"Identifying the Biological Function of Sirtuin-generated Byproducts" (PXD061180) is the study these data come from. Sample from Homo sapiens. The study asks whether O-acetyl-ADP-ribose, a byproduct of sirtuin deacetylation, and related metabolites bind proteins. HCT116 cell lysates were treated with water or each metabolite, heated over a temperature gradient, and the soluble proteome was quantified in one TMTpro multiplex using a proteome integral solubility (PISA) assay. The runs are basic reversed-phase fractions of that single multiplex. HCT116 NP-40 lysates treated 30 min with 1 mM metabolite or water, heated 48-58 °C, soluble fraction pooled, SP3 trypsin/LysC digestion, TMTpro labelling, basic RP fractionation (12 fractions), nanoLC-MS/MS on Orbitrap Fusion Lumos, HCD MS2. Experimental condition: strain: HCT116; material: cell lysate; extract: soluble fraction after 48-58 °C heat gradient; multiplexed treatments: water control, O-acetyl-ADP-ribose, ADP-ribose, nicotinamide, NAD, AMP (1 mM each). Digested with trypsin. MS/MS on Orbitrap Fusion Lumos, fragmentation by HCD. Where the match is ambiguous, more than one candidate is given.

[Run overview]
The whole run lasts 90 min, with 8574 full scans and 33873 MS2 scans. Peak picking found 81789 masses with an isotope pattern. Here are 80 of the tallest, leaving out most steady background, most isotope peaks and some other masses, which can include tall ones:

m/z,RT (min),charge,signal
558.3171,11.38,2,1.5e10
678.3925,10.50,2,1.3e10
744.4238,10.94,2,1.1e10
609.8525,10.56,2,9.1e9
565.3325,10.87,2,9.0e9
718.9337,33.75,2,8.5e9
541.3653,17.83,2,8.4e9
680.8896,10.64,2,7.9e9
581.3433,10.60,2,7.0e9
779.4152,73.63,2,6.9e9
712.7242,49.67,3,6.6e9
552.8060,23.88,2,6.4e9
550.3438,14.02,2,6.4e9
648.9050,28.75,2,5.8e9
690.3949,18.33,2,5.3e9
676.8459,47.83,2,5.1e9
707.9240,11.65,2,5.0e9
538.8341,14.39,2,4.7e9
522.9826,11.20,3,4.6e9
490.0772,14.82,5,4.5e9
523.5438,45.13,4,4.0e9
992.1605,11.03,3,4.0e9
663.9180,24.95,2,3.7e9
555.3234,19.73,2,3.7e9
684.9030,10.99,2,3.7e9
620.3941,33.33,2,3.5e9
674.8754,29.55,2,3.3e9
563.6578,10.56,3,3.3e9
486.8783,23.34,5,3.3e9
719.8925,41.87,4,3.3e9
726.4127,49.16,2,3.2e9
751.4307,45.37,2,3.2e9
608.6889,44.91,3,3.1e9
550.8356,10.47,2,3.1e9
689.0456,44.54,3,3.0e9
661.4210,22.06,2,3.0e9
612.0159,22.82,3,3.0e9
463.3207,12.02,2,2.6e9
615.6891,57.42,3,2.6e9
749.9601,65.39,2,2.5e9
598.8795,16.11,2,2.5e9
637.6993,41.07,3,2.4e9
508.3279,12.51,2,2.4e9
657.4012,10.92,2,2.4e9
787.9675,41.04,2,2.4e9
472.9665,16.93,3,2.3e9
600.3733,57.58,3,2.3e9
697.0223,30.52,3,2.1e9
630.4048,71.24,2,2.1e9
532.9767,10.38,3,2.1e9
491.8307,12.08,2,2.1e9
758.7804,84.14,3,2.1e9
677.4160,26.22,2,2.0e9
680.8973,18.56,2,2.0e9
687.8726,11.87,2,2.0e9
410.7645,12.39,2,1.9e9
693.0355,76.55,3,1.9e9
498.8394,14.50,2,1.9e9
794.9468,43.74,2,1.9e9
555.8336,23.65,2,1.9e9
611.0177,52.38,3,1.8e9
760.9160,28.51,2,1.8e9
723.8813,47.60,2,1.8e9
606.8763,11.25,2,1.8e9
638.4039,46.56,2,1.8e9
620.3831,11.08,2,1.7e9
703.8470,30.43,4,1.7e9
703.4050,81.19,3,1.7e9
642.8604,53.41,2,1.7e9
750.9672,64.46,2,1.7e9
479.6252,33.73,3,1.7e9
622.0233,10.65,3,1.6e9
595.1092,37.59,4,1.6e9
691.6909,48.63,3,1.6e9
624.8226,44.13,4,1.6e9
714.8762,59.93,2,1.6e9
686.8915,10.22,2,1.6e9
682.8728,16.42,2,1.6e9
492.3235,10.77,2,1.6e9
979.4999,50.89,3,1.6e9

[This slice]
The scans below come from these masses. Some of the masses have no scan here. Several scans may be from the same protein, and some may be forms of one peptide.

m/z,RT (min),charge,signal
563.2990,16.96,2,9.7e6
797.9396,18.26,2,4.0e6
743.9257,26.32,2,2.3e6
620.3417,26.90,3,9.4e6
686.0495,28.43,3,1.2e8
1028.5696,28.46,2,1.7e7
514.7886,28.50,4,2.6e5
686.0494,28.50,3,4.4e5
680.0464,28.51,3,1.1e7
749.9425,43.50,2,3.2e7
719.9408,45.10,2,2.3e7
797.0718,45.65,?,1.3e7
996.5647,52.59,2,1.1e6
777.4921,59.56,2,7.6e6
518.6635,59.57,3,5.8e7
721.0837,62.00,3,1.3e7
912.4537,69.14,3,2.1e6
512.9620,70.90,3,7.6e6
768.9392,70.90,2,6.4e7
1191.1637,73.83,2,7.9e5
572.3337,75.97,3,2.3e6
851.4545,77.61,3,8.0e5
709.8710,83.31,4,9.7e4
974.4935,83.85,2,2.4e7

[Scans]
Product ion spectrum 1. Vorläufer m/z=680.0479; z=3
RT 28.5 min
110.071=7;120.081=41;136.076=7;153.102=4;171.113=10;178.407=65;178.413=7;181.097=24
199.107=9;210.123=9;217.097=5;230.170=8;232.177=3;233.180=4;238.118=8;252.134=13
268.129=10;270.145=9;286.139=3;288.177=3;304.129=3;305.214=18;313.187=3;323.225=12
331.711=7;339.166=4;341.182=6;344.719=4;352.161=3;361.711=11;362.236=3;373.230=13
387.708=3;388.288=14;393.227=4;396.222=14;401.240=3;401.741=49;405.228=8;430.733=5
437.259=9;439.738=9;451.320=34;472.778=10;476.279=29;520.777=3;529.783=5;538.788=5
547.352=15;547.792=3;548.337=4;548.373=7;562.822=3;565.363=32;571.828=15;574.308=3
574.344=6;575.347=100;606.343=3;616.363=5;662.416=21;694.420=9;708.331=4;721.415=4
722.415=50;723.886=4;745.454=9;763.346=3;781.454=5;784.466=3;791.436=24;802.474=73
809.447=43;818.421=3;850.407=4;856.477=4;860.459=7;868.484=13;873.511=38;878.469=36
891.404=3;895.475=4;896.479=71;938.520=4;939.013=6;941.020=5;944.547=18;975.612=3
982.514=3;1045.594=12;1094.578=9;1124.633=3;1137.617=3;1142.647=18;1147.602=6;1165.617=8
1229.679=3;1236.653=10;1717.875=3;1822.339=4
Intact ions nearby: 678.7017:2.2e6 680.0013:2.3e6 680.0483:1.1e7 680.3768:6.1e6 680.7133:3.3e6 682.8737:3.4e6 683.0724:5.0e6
Assignment: [TMTpro]-GNVFSSPTAAGT[Dehydrated]PNK[TMTpro]
Certainty: fairly high
Source protein: Caldesmon (CALD1, Q05682)
Peak annotations:
451.32  y1
565.36  y2
662.42  y3
331.71  y3^2
745.45  y4
373.23  y4^2
802.47  y5
401.74  y5^2
873.51  y6
437.26  y6^2
944.55  y7
472.78  y7^2
1045.59  y8
1142.65  y9
571.83  y9^2
1229.68  y10
362.24  b1
476.28  b2
575.35  b3
722.42  b4
809.45  b5
896.48  b6
1094.58  b8
1165.62  b9
1236.65  b10
548.34  y2-NH3
784.47  y5-H2O
393.23  y5-NH3^2
856.48  y6-NH3
1124.63  y9-H2O
562.82  y9-H2O^2
606.34  y10-H2O^2
723.89  y12-NH3^2
791.44  b5-H2O
878.47  b6-H2O
1147.60  b9-H2O
547.35  a3
694.42  a4
781.45  a5
868.48  a6
1137.62  a9
153.10  internal T[Dehydrated]P-CO
171.11  internal PT-CO
181.10  internal T[Dehydrated]P
199.11  internal PT
238.12  internal GT[Dehydrated]P
252.13  internal PTA-H2O
268.13  internal SPT-H2O
270.15  internal PTA
286.14  internal SPT
341.18  internal PTAA
352.16  internal GT[Dehydrated]PN
120.08  F immonium
305.21  whole tag

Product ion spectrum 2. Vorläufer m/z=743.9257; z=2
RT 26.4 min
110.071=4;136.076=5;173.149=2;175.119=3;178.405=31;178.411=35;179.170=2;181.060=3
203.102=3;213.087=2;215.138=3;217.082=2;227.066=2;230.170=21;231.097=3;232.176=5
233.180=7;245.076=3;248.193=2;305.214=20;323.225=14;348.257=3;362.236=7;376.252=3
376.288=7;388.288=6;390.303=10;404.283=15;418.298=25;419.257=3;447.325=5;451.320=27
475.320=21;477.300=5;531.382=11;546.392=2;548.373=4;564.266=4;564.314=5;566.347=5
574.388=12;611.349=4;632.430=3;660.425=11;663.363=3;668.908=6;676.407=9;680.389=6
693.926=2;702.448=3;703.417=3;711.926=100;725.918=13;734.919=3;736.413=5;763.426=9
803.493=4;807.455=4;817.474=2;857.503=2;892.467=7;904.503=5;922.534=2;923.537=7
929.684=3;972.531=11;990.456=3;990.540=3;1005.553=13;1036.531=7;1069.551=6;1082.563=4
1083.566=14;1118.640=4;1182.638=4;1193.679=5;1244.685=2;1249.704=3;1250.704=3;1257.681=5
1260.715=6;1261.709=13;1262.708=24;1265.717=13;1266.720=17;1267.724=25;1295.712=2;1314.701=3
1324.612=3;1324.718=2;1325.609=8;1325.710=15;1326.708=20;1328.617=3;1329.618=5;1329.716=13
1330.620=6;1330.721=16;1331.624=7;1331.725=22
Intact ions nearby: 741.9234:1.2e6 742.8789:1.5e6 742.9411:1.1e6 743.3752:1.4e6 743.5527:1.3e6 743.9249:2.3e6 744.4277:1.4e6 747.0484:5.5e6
Assignment: [TMTpro]-ILEM[Oxidation]NDK[TMTpro]
Certainty: fairly high
Source protein: MORC family CW-type zinc finger protein 3 (MORC3, Q14149)
Peak annotations:
451.32  y1
566.35  y2
680.39  y3
1069.55  y6
418.30  b1
531.38  b2
660.43  b3
807.46  b4
1036.53  b6
663.36  y3-NH3
763.43  y4-CH4SO
892.47  y5-CH4SO
1005.55  y6-CH4SO
857.50  b5-CH4SO
972.53  b6-CH4SO
390.30  a1
632.43  a3
711.93  precursor-CH4SO^2
734.92  precursor-H2O^2
305.21  whole tag

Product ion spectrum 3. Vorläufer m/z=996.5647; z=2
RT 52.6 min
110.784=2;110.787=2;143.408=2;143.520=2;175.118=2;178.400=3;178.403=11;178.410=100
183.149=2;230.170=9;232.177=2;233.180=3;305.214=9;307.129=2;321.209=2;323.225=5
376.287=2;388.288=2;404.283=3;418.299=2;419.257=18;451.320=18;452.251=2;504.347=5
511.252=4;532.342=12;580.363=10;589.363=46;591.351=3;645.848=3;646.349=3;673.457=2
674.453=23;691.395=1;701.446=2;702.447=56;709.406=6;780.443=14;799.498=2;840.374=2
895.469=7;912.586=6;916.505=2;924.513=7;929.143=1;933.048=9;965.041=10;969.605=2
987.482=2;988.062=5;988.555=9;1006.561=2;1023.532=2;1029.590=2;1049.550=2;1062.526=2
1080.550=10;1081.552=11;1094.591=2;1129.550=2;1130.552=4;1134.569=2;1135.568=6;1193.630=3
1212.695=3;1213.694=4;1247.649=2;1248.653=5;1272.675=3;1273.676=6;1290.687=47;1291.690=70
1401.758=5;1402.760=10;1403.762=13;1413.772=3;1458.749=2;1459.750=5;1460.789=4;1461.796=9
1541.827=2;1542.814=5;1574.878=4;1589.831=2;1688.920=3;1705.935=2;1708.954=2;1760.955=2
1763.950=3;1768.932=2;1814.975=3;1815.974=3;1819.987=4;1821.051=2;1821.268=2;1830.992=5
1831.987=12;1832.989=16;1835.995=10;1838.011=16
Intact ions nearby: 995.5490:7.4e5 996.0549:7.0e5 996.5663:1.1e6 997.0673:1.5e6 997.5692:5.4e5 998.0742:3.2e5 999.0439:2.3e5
Assignment: [TMTpro]-NLGIPLGQDAEEK[TMTpro]
Certainty: high
Source protein: Mitochondrial adenyl nucleotide antiporter SLC25A24 (SLC25A24, Q6NUK1)
Peak annotations:
451.32  y1
580.36  y2
709.41  y3
780.44  y4
895.47  y5
1023.53  y6
1080.55  y7
1193.63  y8
1290.69  y9
645.85  y9^2
1403.76  y10
1460.79  y11
419.26  b1
532.34  b2
589.36  b3
702.45  b4
799.50  b5
912.59  b6
969.61  b7
1212.70  b9
1541.83  b12
691.40  y3-H2O
1272.68  y9-H2O
504.35  a2
674.45  a4
988.06  precursor-NH3^2
511.25  internal PLGQD
305.21  whole tag
646.35  y9^2 M+1
988.56  precursor-NH3^2 M+1
1081.55  y7 M+1
1213.69  b9 M+1
1291.69  y9 M+1

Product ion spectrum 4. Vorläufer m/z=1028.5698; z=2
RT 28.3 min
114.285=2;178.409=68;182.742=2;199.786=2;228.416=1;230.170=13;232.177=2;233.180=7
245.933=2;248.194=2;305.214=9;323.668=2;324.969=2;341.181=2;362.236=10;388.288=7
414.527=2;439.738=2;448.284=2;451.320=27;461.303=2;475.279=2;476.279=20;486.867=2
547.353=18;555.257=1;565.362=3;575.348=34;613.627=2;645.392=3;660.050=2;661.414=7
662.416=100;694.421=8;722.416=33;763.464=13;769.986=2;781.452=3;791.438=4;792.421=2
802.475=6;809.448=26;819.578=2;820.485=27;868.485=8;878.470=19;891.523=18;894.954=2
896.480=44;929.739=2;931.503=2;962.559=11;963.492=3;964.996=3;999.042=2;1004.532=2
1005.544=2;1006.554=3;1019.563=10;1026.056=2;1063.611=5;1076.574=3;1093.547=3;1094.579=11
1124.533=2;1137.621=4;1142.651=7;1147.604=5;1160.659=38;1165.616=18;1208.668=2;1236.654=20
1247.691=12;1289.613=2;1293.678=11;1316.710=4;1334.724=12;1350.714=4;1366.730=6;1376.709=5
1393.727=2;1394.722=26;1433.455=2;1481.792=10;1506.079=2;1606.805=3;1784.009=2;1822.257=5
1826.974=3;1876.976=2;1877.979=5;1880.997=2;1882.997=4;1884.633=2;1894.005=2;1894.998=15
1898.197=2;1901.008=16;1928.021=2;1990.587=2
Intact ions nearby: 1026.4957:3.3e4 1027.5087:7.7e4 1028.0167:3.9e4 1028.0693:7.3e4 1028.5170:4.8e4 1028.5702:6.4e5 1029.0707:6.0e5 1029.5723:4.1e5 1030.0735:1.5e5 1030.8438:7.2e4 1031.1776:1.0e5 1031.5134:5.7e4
Compared with scan 1, the neutral mass is about 18.00 Da heavier. Recurring here: scan 1's b5, b6, b8, b9, b10, y1, y2 and y3. Shifted by that mass: scan 1's y4 to 763.46, y5 to 820.49, y6 to 891.52, y7 to 962.56, y8 to 1063.61.
Assignment: [TMTpro]-GNVFSSPTAAGTPNK[TMTpro]
Certainty: high
Source protein: Caldesmon (CALD1, Q05682)
Peak annotations:
451.32  y1
565.36  y2
662.42  y3
763.46  y4
820.49  y5
891.52  y6
962.56  y7
1063.61  y8
1160.66  y9
1247.69  y10
1334.72  y11
1481.79  y12
362.24  b1
476.28  b2
575.35  b3
722.42  b4
809.45  b5
896.48  b6
1094.58  b8
1165.62  b9
1236.65  b10
1293.68  b11
1394.72  b12
645.39  y3-NH3
802.48  y5-H2O
1142.65  y9-H2O
1316.71  y11-H2O
791.44  b5-H2O
792.42  b5-NH3
878.47  b6-H2O
1076.57  b8-H2O
1147.60  b9-H2O
1376.71  b12-H2O
448.28  a2
547.35  a3
694.42  a4
781.45  a5
868.49  a6
1137.62  a9
1208.67  a10
1366.73  a12
1019.56  precursor-H2O^2
341.18  internal PTAA
305.21  whole tag

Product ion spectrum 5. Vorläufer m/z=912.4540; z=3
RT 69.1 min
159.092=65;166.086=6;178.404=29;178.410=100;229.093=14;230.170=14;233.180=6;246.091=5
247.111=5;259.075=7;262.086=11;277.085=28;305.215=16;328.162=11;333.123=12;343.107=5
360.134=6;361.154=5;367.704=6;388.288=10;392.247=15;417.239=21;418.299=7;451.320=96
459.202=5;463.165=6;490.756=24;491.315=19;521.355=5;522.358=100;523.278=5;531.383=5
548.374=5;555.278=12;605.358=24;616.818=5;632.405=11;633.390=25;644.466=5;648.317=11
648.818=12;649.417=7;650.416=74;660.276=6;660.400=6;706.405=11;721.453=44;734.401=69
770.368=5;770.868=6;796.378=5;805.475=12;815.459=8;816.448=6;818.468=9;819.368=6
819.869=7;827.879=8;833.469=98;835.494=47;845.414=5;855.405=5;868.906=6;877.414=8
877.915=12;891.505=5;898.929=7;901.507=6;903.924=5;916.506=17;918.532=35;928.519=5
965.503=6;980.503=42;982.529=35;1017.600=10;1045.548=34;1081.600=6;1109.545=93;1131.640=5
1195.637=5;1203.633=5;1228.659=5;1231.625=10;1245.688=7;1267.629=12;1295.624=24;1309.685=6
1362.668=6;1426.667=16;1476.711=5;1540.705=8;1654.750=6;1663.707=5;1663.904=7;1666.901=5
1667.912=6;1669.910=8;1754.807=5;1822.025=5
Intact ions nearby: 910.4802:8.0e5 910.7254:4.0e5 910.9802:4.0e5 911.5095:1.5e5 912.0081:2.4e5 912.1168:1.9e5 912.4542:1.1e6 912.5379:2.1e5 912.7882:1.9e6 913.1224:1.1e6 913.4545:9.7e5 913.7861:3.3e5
Assignment: [TMTpro]-SVNEVM[Oxidation]EWMNNVM[Oxidation]NAQAK[TMTpro]
Certainty: high
Source protein: Heat shock protein 105 kDa (HSPH1, Q92598)
Peak annotations:
451.32  y1
522.36  y2
650.42  y3
721.45  y4
835.49  y5
982.53  y6
1081.60  y7
1195.64  y8
1309.69  y9
392.25  b1
491.32  b2
605.36  b3
734.40  b4
833.47  b5
980.50  b6
1109.55  b7
1295.62  b8
1426.67  b9
1540.71  b10
1654.75  b11
632.41  y3-H2O
633.39  y3-NH3
818.47  y5-NH3
918.53  y6-CH4SO
965.50  y6-NH3
1017.60  y7-CH4SO
1131.64  y8-CH4SO
1245.69  y9-CH4SO
815.46  b5-H2O
816.45  b5-NH3
916.51  b6-CH4SO
1045.55  b7-CH4SO
1231.63  b8-CH4SO
1362.67  b9-CH4SO
1476.71  b10-CH4SO
706.41  a4
805.48  a5
1267.63  a8
229.09  internal NN
246.09  internal MN
247.11  internal VM[Oxidation]
259.08  internal M[Oxidation]E-H2O
262.09  internal M[Oxidation]N
277.09  internal M[Oxidation]E
328.16  internal NNV
333.12  internal M[Oxidation]NA
360.13  internal MNN
361.15  internal NVM[Oxidation]
459.20  internal MNNV
463.17  internal M[Oxidation]EW
159.09  W immonium
305.22  whole tag

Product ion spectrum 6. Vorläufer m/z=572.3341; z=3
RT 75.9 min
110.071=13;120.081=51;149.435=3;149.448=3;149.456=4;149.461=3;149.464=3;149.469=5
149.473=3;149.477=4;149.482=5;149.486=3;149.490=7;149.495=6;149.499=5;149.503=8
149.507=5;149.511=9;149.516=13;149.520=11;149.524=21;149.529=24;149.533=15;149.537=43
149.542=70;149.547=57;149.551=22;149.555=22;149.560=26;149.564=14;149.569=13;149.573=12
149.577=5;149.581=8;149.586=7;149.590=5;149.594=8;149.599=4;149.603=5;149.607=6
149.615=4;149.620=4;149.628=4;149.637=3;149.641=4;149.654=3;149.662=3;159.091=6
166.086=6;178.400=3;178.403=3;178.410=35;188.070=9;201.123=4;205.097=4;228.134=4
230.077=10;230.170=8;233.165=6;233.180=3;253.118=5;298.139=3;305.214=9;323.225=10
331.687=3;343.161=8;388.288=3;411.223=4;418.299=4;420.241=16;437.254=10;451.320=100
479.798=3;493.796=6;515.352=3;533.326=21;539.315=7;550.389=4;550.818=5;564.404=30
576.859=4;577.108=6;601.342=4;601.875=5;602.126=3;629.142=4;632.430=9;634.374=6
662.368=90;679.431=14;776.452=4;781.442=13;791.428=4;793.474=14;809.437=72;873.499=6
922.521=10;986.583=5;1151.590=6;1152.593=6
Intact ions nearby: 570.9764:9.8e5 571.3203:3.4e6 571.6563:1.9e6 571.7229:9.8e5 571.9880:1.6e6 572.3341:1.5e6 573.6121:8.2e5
Assignment: [TMTpro]-DIEFLNDIK[TMTpro]
Certainty: high
Source protein: tRNA pseudouridine synthase Pus10 (PUS10, Q3MIT2)
Peak annotations:
451.32  y1
564.40  y2
679.43  y3
793.47  y4
420.24  b1
533.33  b2
662.37  b3
809.44  b4
922.52  b5
1151.59  b7
776.45  y4-NH3
791.43  b4-H2O
634.37  a3
781.44  a4
343.16  internal LND
120.08  F immonium
305.21  whole tag
1152.59  b7 M+1

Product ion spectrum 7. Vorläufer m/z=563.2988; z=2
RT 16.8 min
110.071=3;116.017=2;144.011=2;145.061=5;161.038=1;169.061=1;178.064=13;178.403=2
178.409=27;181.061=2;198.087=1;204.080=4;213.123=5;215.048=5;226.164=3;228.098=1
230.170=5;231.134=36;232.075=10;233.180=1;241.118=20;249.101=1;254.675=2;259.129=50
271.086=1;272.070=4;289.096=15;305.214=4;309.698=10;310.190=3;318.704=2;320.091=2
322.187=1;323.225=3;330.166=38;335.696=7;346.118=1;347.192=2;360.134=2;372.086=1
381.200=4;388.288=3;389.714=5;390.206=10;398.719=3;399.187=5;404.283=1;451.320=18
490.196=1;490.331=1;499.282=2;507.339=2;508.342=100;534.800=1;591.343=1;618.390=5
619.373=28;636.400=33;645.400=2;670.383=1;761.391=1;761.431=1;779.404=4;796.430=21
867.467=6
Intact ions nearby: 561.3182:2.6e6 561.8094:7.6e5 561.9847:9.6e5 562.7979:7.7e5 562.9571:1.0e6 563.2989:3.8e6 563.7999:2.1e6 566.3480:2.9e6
Assignment: no reliable match

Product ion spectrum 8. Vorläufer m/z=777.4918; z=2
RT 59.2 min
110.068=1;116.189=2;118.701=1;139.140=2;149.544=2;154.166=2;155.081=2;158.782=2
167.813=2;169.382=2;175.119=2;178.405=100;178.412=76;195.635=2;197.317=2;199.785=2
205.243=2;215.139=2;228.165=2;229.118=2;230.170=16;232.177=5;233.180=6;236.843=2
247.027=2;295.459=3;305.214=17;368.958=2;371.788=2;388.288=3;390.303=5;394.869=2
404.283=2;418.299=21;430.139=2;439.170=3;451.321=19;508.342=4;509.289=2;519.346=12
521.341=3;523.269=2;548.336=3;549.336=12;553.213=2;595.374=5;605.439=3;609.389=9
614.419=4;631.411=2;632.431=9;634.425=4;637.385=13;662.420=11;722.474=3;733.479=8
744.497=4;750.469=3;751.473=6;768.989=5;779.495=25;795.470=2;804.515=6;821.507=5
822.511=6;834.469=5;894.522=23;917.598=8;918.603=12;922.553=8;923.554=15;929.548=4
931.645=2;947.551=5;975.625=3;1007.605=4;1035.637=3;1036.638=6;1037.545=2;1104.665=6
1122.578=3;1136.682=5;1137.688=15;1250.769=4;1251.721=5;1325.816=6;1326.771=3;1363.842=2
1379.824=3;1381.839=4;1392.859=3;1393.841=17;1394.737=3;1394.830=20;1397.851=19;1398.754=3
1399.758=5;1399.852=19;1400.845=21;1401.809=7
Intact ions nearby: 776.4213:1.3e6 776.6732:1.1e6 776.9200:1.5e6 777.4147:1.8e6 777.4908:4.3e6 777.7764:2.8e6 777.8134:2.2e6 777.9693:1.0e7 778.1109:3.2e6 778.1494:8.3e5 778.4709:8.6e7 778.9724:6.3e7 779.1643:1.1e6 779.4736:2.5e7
Assignment: [TMTpro]-LTITALGEK[TMTpro]
Certainty: high
Source protein: MORC family CW-type zinc finger protein 3 (MORC3, Q14149)
Peak annotations:
451.32  y1
637.39  y3
750.47  y4
821.51  y5
922.55  y6
1035.64  y7
1136.68  y8
418.30  b1
519.35  b2
632.43  b3
733.48  b4
804.52  b5
917.60  b6
614.42  b3-H2O
390.30  a1
305.21  whole tag

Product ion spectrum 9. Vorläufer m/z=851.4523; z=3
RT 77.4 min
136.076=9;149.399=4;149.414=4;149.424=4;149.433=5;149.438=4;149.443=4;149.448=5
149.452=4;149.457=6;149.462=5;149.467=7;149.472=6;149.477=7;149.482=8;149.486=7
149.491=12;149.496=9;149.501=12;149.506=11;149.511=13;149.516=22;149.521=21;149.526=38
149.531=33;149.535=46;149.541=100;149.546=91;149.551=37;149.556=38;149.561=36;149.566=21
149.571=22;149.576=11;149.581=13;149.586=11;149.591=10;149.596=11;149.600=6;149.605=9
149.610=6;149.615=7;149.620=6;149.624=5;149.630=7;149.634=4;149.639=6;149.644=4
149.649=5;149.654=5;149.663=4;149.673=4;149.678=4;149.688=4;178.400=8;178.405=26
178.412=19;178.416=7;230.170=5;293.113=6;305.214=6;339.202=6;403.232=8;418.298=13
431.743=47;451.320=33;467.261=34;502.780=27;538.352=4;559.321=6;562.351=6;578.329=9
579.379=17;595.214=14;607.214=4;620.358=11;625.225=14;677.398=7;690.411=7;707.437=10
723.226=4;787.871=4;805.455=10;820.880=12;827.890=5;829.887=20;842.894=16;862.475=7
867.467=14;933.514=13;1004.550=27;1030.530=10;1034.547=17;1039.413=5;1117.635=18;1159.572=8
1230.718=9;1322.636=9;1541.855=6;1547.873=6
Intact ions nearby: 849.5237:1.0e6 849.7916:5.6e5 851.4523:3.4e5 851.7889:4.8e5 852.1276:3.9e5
Assignment: [TMTpro]-LC[Carbamidomethyl]VQGAALLYEYC[Carbamidomethyl]QQK[TMTpro]
Certainty: high
Source protein: L-2-hydroxyglutarate dehydrogenase, mitochondrial (L2HGDH, Q9H9P8)
Peak annotations:
451.32  y1
579.38  y2
707.44  y3
867.47  y4
1030.53  y5
1159.57  y6
1322.64  y7
418.30  b1
578.33  b2
677.40  b3
805.46  b4
862.48  b5
933.51  b6
1004.55  b7
1117.64  b8
1230.72  b9
562.35  y2-NH3
690.41  y3-NH3
136.08  Y immonium
305.21  whole tag

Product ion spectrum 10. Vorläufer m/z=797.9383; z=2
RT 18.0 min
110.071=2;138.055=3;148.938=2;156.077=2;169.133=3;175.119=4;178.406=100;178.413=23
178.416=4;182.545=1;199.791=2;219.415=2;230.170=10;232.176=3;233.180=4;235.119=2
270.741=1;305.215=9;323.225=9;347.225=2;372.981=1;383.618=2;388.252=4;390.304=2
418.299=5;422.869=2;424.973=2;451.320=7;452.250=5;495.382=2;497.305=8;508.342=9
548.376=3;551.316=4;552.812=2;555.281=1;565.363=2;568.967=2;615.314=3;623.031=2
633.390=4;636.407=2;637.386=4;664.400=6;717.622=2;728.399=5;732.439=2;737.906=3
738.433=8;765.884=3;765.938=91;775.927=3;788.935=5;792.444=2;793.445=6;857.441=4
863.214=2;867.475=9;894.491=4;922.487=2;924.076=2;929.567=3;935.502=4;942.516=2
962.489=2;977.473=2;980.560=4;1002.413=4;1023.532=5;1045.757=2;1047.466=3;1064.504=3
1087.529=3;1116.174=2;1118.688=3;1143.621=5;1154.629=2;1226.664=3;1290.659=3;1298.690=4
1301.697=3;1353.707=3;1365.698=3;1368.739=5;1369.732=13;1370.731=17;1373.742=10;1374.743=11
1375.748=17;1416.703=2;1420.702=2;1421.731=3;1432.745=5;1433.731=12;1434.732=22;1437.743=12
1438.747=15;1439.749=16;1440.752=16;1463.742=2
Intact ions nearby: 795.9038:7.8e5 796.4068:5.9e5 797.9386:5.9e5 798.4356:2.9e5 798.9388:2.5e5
Assignment: [TMTpro]-M[Oxidation]YIETEGK[TMTpro]
Certainty: fairly high
Source protein: Heat shock protein 105 kDa (HSPH1, Q92598)
Peak annotations:
451.32  y1
508.34  y2
637.39  y3
738.43  y4
867.48  y5
980.56  y6
1143.62  y7
452.25  b1
615.31  b2
728.40  b3
857.44  b4
1087.53  b6
551.32  b2-CH4SO
664.40  b3-CH4SO
793.45  b4-CH4SO
894.49  b5-CH4SO
1023.53  b6-CH4SO
765.94  precursor-CH4SO^2
788.94  precursor-H2O^2
305.22  whole tag

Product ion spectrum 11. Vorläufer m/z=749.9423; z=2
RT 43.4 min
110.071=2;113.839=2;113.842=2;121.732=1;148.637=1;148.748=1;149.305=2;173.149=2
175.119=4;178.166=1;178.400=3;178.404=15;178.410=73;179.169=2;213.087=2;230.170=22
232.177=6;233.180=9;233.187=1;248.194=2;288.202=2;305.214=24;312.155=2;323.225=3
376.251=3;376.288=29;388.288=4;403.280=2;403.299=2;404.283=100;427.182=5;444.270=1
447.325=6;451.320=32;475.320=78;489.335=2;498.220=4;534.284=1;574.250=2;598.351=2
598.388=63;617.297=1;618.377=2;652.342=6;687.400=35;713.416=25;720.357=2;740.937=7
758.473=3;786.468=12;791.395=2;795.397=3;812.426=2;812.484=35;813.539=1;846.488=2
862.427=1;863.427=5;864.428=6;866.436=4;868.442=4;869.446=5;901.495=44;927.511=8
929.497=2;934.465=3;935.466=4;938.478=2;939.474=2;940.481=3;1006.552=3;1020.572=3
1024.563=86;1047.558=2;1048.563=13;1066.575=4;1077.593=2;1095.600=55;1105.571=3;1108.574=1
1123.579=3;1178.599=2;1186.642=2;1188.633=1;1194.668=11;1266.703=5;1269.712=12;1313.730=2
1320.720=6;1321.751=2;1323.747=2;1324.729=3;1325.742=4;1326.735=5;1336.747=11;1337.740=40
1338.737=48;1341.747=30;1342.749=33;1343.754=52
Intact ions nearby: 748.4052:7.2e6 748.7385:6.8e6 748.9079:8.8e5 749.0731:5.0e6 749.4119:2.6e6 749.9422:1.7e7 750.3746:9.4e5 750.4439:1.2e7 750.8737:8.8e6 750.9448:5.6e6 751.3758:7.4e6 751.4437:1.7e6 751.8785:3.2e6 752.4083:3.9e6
Assignment: [TMTpro]-VAPDVDFK[TMTpro]
Certainty: high
Source protein: Aminoacylase-1 (ACY1, Q03154)
Peak annotations:
451.32  y1
598.39  y2
713.42  y3
812.48  y4
927.51  y5
1024.56  y6
1095.60  y7
404.28  b1
475.32  b2
687.40  b4
786.47  b5
901.50  b6
1048.56  b7
1006.55  y6-H2O
1077.59  y7-H2O
376.29  a1
447.33  a2
758.47  a5
1020.57  a7
740.94  precursor-H2O^2
213.09  internal PD
312.16  internal PDV
427.18  internal PDVD
574.25  internal PDVDF
305.21  whole tag
Likely interfering peptide: [TMTpro]-ALELDSNLYR/2 at m/z 749.42, with y1 175.12, b2 489.34, b3 618.38, y5 652.34, b5 846.49, b7 1047.56

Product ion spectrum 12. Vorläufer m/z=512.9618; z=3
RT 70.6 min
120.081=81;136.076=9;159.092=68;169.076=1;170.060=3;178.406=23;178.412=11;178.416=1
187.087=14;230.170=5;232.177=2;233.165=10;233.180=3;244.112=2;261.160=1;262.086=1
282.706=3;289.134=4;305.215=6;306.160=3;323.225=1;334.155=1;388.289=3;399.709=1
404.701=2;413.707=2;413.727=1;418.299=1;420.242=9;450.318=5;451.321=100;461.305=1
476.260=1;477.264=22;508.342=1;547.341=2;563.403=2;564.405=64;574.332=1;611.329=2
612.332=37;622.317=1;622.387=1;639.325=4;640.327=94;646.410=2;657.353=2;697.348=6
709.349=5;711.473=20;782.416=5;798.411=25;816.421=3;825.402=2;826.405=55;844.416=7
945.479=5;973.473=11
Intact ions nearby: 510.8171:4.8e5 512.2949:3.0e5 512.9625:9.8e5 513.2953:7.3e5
Assignment: [TMTpro]-DGYWFLK[TMTpro]
Certainty: fairly high
Source protein: Disks large-associated protein 4 (DLGAP4, Q9Y2H0)
Peak annotations:
451.32  y1
564.41  y2
282.71  y2^2
711.47  y3
420.24  b1
477.26  b2
640.33  b3
826.41  b4
973.47  b5
622.32  b3-H2O
612.33  a3
798.41  a4
945.48  a5
233.17  internal FL-CO
261.16  internal FL
306.16  internal WF-CO
334.16  internal WF
120.08  F immonium
136.08  Y immonium
159.09  W immonium
305.22  whole tag

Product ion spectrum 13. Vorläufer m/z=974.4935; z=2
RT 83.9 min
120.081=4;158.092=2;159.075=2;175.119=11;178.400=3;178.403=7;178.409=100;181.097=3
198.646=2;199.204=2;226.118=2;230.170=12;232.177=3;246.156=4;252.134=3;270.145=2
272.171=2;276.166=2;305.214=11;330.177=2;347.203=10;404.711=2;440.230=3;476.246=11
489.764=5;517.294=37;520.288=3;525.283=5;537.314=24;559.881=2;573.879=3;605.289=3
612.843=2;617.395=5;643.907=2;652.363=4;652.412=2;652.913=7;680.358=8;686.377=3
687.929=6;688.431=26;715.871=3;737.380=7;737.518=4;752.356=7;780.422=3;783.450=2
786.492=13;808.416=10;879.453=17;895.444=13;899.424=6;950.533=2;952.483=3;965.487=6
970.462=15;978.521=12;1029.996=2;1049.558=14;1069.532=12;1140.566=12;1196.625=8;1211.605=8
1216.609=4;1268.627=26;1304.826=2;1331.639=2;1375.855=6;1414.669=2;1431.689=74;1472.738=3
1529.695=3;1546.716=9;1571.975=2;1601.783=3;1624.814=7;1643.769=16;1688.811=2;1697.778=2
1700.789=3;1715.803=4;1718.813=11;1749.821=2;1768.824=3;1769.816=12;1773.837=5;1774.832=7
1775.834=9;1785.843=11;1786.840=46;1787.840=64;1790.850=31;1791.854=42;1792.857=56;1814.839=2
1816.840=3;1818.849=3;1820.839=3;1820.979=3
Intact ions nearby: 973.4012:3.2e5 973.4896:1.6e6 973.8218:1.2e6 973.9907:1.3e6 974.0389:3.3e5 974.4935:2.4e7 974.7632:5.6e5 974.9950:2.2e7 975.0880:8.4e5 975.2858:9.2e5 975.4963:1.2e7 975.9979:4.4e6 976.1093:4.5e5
Assignment: [TMTpro]-PDYGAAVAFFEETAR
Certainty: high
Source protein: Aminoacylase-1 (ACY1, Q03154)
Peak annotations:
175.12  y1
246.16  y2
347.20  y3
476.25  y4
605.29  y5
752.36  y6
899.42  y7
970.46  y8
1069.53  y9
1140.57  y10
1211.61  y11
1268.63  y12
1431.69  y13
1546.72  y14
517.29  b2
680.36  b3
737.38  b4
808.42  b5
879.45  b6
978.52  b7
1049.56  b8
1196.63  b9
1472.74  b11
1601.78  b12
158.09  y1-NH3
330.18  y3-NH3
1414.67  y13-NH3
1529.70  y14-NH3
652.36  a3
780.42  a5
965.49  precursor-H2O^2
120.08  F immonium
305.21  whole tag

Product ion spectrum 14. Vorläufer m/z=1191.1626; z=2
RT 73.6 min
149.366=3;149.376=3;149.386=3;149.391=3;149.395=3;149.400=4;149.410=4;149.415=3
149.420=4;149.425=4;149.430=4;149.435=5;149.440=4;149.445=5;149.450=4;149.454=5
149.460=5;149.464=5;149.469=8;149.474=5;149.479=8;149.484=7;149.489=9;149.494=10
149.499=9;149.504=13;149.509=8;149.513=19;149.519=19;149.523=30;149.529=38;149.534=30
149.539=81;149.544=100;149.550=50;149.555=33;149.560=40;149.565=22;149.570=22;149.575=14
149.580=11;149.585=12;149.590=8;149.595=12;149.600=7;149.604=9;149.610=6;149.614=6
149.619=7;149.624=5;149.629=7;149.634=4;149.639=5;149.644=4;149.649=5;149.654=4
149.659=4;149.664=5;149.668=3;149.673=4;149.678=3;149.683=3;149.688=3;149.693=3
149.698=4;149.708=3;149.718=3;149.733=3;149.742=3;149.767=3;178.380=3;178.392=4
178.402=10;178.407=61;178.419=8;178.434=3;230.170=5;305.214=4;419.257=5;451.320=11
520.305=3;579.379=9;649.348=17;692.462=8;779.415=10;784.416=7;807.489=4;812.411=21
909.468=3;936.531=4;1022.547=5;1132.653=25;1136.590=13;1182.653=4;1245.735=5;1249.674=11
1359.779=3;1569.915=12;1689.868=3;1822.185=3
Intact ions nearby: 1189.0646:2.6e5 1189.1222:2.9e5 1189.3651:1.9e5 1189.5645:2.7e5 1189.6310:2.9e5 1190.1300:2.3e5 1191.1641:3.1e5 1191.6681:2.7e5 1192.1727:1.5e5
Assignment: [TMTpro]-NTEYPLNLPVEDIQK[TMTpro]
Certainty: high
Source protein: MORC family CW-type zinc finger protein 3 (MORC3, Q14149)
Peak annotations:
451.32  y1
579.38  y2
692.46  y3
807.49  y4
936.53  y5
1132.65  y7
1245.74  y8
1359.78  y9
1569.92  y11
419.26  b1
520.31  b2
649.35  b3
812.41  b4
909.47  b5
1022.55  b6
1136.59  b7
1249.67  b8
1689.87  b12
784.42  a4
1182.65  precursor-NH3^2
305.21  whole tag

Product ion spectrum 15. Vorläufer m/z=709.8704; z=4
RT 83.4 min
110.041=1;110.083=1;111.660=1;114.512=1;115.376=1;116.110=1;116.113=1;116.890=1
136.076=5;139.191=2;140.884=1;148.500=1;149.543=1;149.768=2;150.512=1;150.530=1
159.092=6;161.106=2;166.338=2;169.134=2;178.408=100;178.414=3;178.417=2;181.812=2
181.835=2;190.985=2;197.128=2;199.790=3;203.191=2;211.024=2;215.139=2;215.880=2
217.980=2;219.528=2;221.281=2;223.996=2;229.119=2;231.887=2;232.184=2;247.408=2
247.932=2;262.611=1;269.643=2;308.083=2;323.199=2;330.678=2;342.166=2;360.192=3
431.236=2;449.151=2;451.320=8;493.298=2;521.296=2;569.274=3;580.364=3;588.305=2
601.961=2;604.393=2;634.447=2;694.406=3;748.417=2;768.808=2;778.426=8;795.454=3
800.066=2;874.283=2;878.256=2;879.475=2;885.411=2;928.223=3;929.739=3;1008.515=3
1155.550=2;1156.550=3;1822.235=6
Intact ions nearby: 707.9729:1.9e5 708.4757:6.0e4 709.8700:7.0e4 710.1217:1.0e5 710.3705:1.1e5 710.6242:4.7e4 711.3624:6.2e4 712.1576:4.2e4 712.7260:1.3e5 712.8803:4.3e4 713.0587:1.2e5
Assignment: [TMTpro]-SVTADTEM[Oxidation]WPVYVELTNEK[TMTpro]
Certainty: high
Source protein: Pyridine nucleotide-disulfide oxidoreductase domain-containing protein 1 (PYROXD1, Q8WU10)
Peak annotations:
451.32  y1
580.36  y2
694.41  y3
795.45  y4
748.42  y10^2
778.43  b5
879.48  b6
1008.52  b7
1155.55  b8
136.08  Y immonium
159.09  W immonium
1156.55  b8 M+1

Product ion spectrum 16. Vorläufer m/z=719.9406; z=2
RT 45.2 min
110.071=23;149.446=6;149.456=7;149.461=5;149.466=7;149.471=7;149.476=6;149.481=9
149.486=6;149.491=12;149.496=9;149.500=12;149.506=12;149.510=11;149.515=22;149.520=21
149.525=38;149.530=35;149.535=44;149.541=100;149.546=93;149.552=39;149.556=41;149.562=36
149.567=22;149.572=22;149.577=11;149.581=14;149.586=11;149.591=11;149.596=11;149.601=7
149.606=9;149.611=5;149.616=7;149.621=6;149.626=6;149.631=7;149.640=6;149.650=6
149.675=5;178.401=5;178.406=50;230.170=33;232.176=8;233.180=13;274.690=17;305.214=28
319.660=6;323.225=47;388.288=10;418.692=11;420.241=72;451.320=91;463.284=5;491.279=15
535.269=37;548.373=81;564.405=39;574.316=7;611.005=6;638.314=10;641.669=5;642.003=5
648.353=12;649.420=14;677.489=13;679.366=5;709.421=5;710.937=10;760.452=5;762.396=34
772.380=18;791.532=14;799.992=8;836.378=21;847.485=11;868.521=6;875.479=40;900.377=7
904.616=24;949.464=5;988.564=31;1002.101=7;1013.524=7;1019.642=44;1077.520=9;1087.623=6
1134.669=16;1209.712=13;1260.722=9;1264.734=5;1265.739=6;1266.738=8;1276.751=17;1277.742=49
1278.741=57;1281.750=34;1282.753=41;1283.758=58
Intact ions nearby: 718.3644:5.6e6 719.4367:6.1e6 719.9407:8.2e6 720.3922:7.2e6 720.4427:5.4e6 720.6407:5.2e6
Assignment: [TMTpro]-DDIVQLK[TMTpro]
Certainty: fairly high
Source protein: tRNA pseudouridine synthase Pus10 (PUS10, Q3MIT2)
Peak annotations:
451.32  y1
564.41  y2
791.53  y4
904.62  y5
1019.64  y6
420.24  b1
535.27  b2
648.35  b3
875.48  b5
988.56  b6
847.49  a5
710.94  precursor-H2O^2
305.21  whole tag

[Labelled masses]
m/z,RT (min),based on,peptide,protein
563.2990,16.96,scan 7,not assigned,-
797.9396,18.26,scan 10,[TMTpro]-M[Oxidation]YIETEGK[TMTpro],HSPH1
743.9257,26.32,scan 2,[TMTpro]-ILEM[Oxidation]NDK[TMTpro],MORC3
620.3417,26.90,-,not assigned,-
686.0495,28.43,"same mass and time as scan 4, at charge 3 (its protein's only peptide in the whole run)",[TMTpro]-GNVFSSPTAAGTPNK[TMTpro],CALD1 (rests on one peptide)
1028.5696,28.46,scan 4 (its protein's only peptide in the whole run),[TMTpro]-GNVFSSPTAAGTPNK[TMTpro],CALD1 (rests on one peptide)
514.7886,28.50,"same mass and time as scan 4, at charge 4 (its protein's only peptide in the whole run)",[TMTpro]-GNVFSSPTAAGTPNK[TMTpro],CALD1 (rests on one peptide)
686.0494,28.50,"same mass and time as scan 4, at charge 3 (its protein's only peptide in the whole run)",[TMTpro]-GNVFSSPTAAGTPNK[TMTpro],CALD1 (rests on one peptide)
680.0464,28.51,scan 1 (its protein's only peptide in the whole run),[TMTpro]-GNVFSSPTAAGT[Dehydrated]PNK[TMTpro],CALD1 (rests on one peptide)
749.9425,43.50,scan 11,[TMTpro]-VAPDVDFK[TMTpro],ACY1
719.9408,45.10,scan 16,[TMTpro]-DDIVQLK[TMTpro],PUS10
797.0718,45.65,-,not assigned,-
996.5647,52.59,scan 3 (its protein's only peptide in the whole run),[TMTpro]-NLGIPLGQDAEEK[TMTpro],SLC25A24 (rests on one peptide)
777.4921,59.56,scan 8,[TMTpro]-LTITALGEK[TMTpro],MORC3
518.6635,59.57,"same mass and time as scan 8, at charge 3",[TMTpro]-LTITALGEK[TMTpro],MORC3
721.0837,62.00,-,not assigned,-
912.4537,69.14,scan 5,[TMTpro]-SVNEVM[Oxidation]EWMNNVM[Oxidation]NAQAK[TMTpro],HSPH1
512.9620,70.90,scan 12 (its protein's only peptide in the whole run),[TMTpro]-DGYWFLK[TMTpro],DLGAP4 (rests on one peptide)
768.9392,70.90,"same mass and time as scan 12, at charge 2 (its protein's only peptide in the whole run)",[TMTpro]-DGYWFLK[TMTpro],DLGAP4 (rests on one peptide)
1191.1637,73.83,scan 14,[TMTpro]-NTEYPLNLPVEDIQK[TMTpro],MORC3
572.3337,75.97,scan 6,[TMTpro]-DIEFLNDIK[TMTpro],PUS10
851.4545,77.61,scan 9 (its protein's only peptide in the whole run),[TMTpro]-LC[Carbamidomethyl]VQGAALLYEYC[Carbamidomethyl]QQK[TMTpro],L2HGDH (rests on one peptide)
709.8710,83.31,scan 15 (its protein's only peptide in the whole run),[TMTpro]-SVTADTEM[Oxidation]WPVYVELTNEK[TMTpro],PYROXD1 (rests on one peptide)
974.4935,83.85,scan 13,[TMTpro]-PDYGAAVAFFEETAR,ACY1

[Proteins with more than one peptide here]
- Scans 2, 8 and 14: 3 peptides of MORC family CW-type zinc finger protein 3 (MORC3, Q14149). These scans cover residues 369-377, 390-404 and 731-737 of its 939 residues.
- Scans 5 and 10: 2 peptides of Heat shock protein 105 kDa (HSPH1, Q92598). These scans cover residues 613-620 and 754-771 of its 858 residues.
- Scans 6 and 16: 2 peptides of tRNA pseudouridine synthase Pus10 (PUS10, Q3MIT2). These scans cover residues 177-183 and 428-436 of its 529 residues.
- Scans 11 and 13: 2 peptides of Aminoacylase-1 (ACY1, Q03154). These scans cover residues 29-43 and 277-284 of its 408 residues.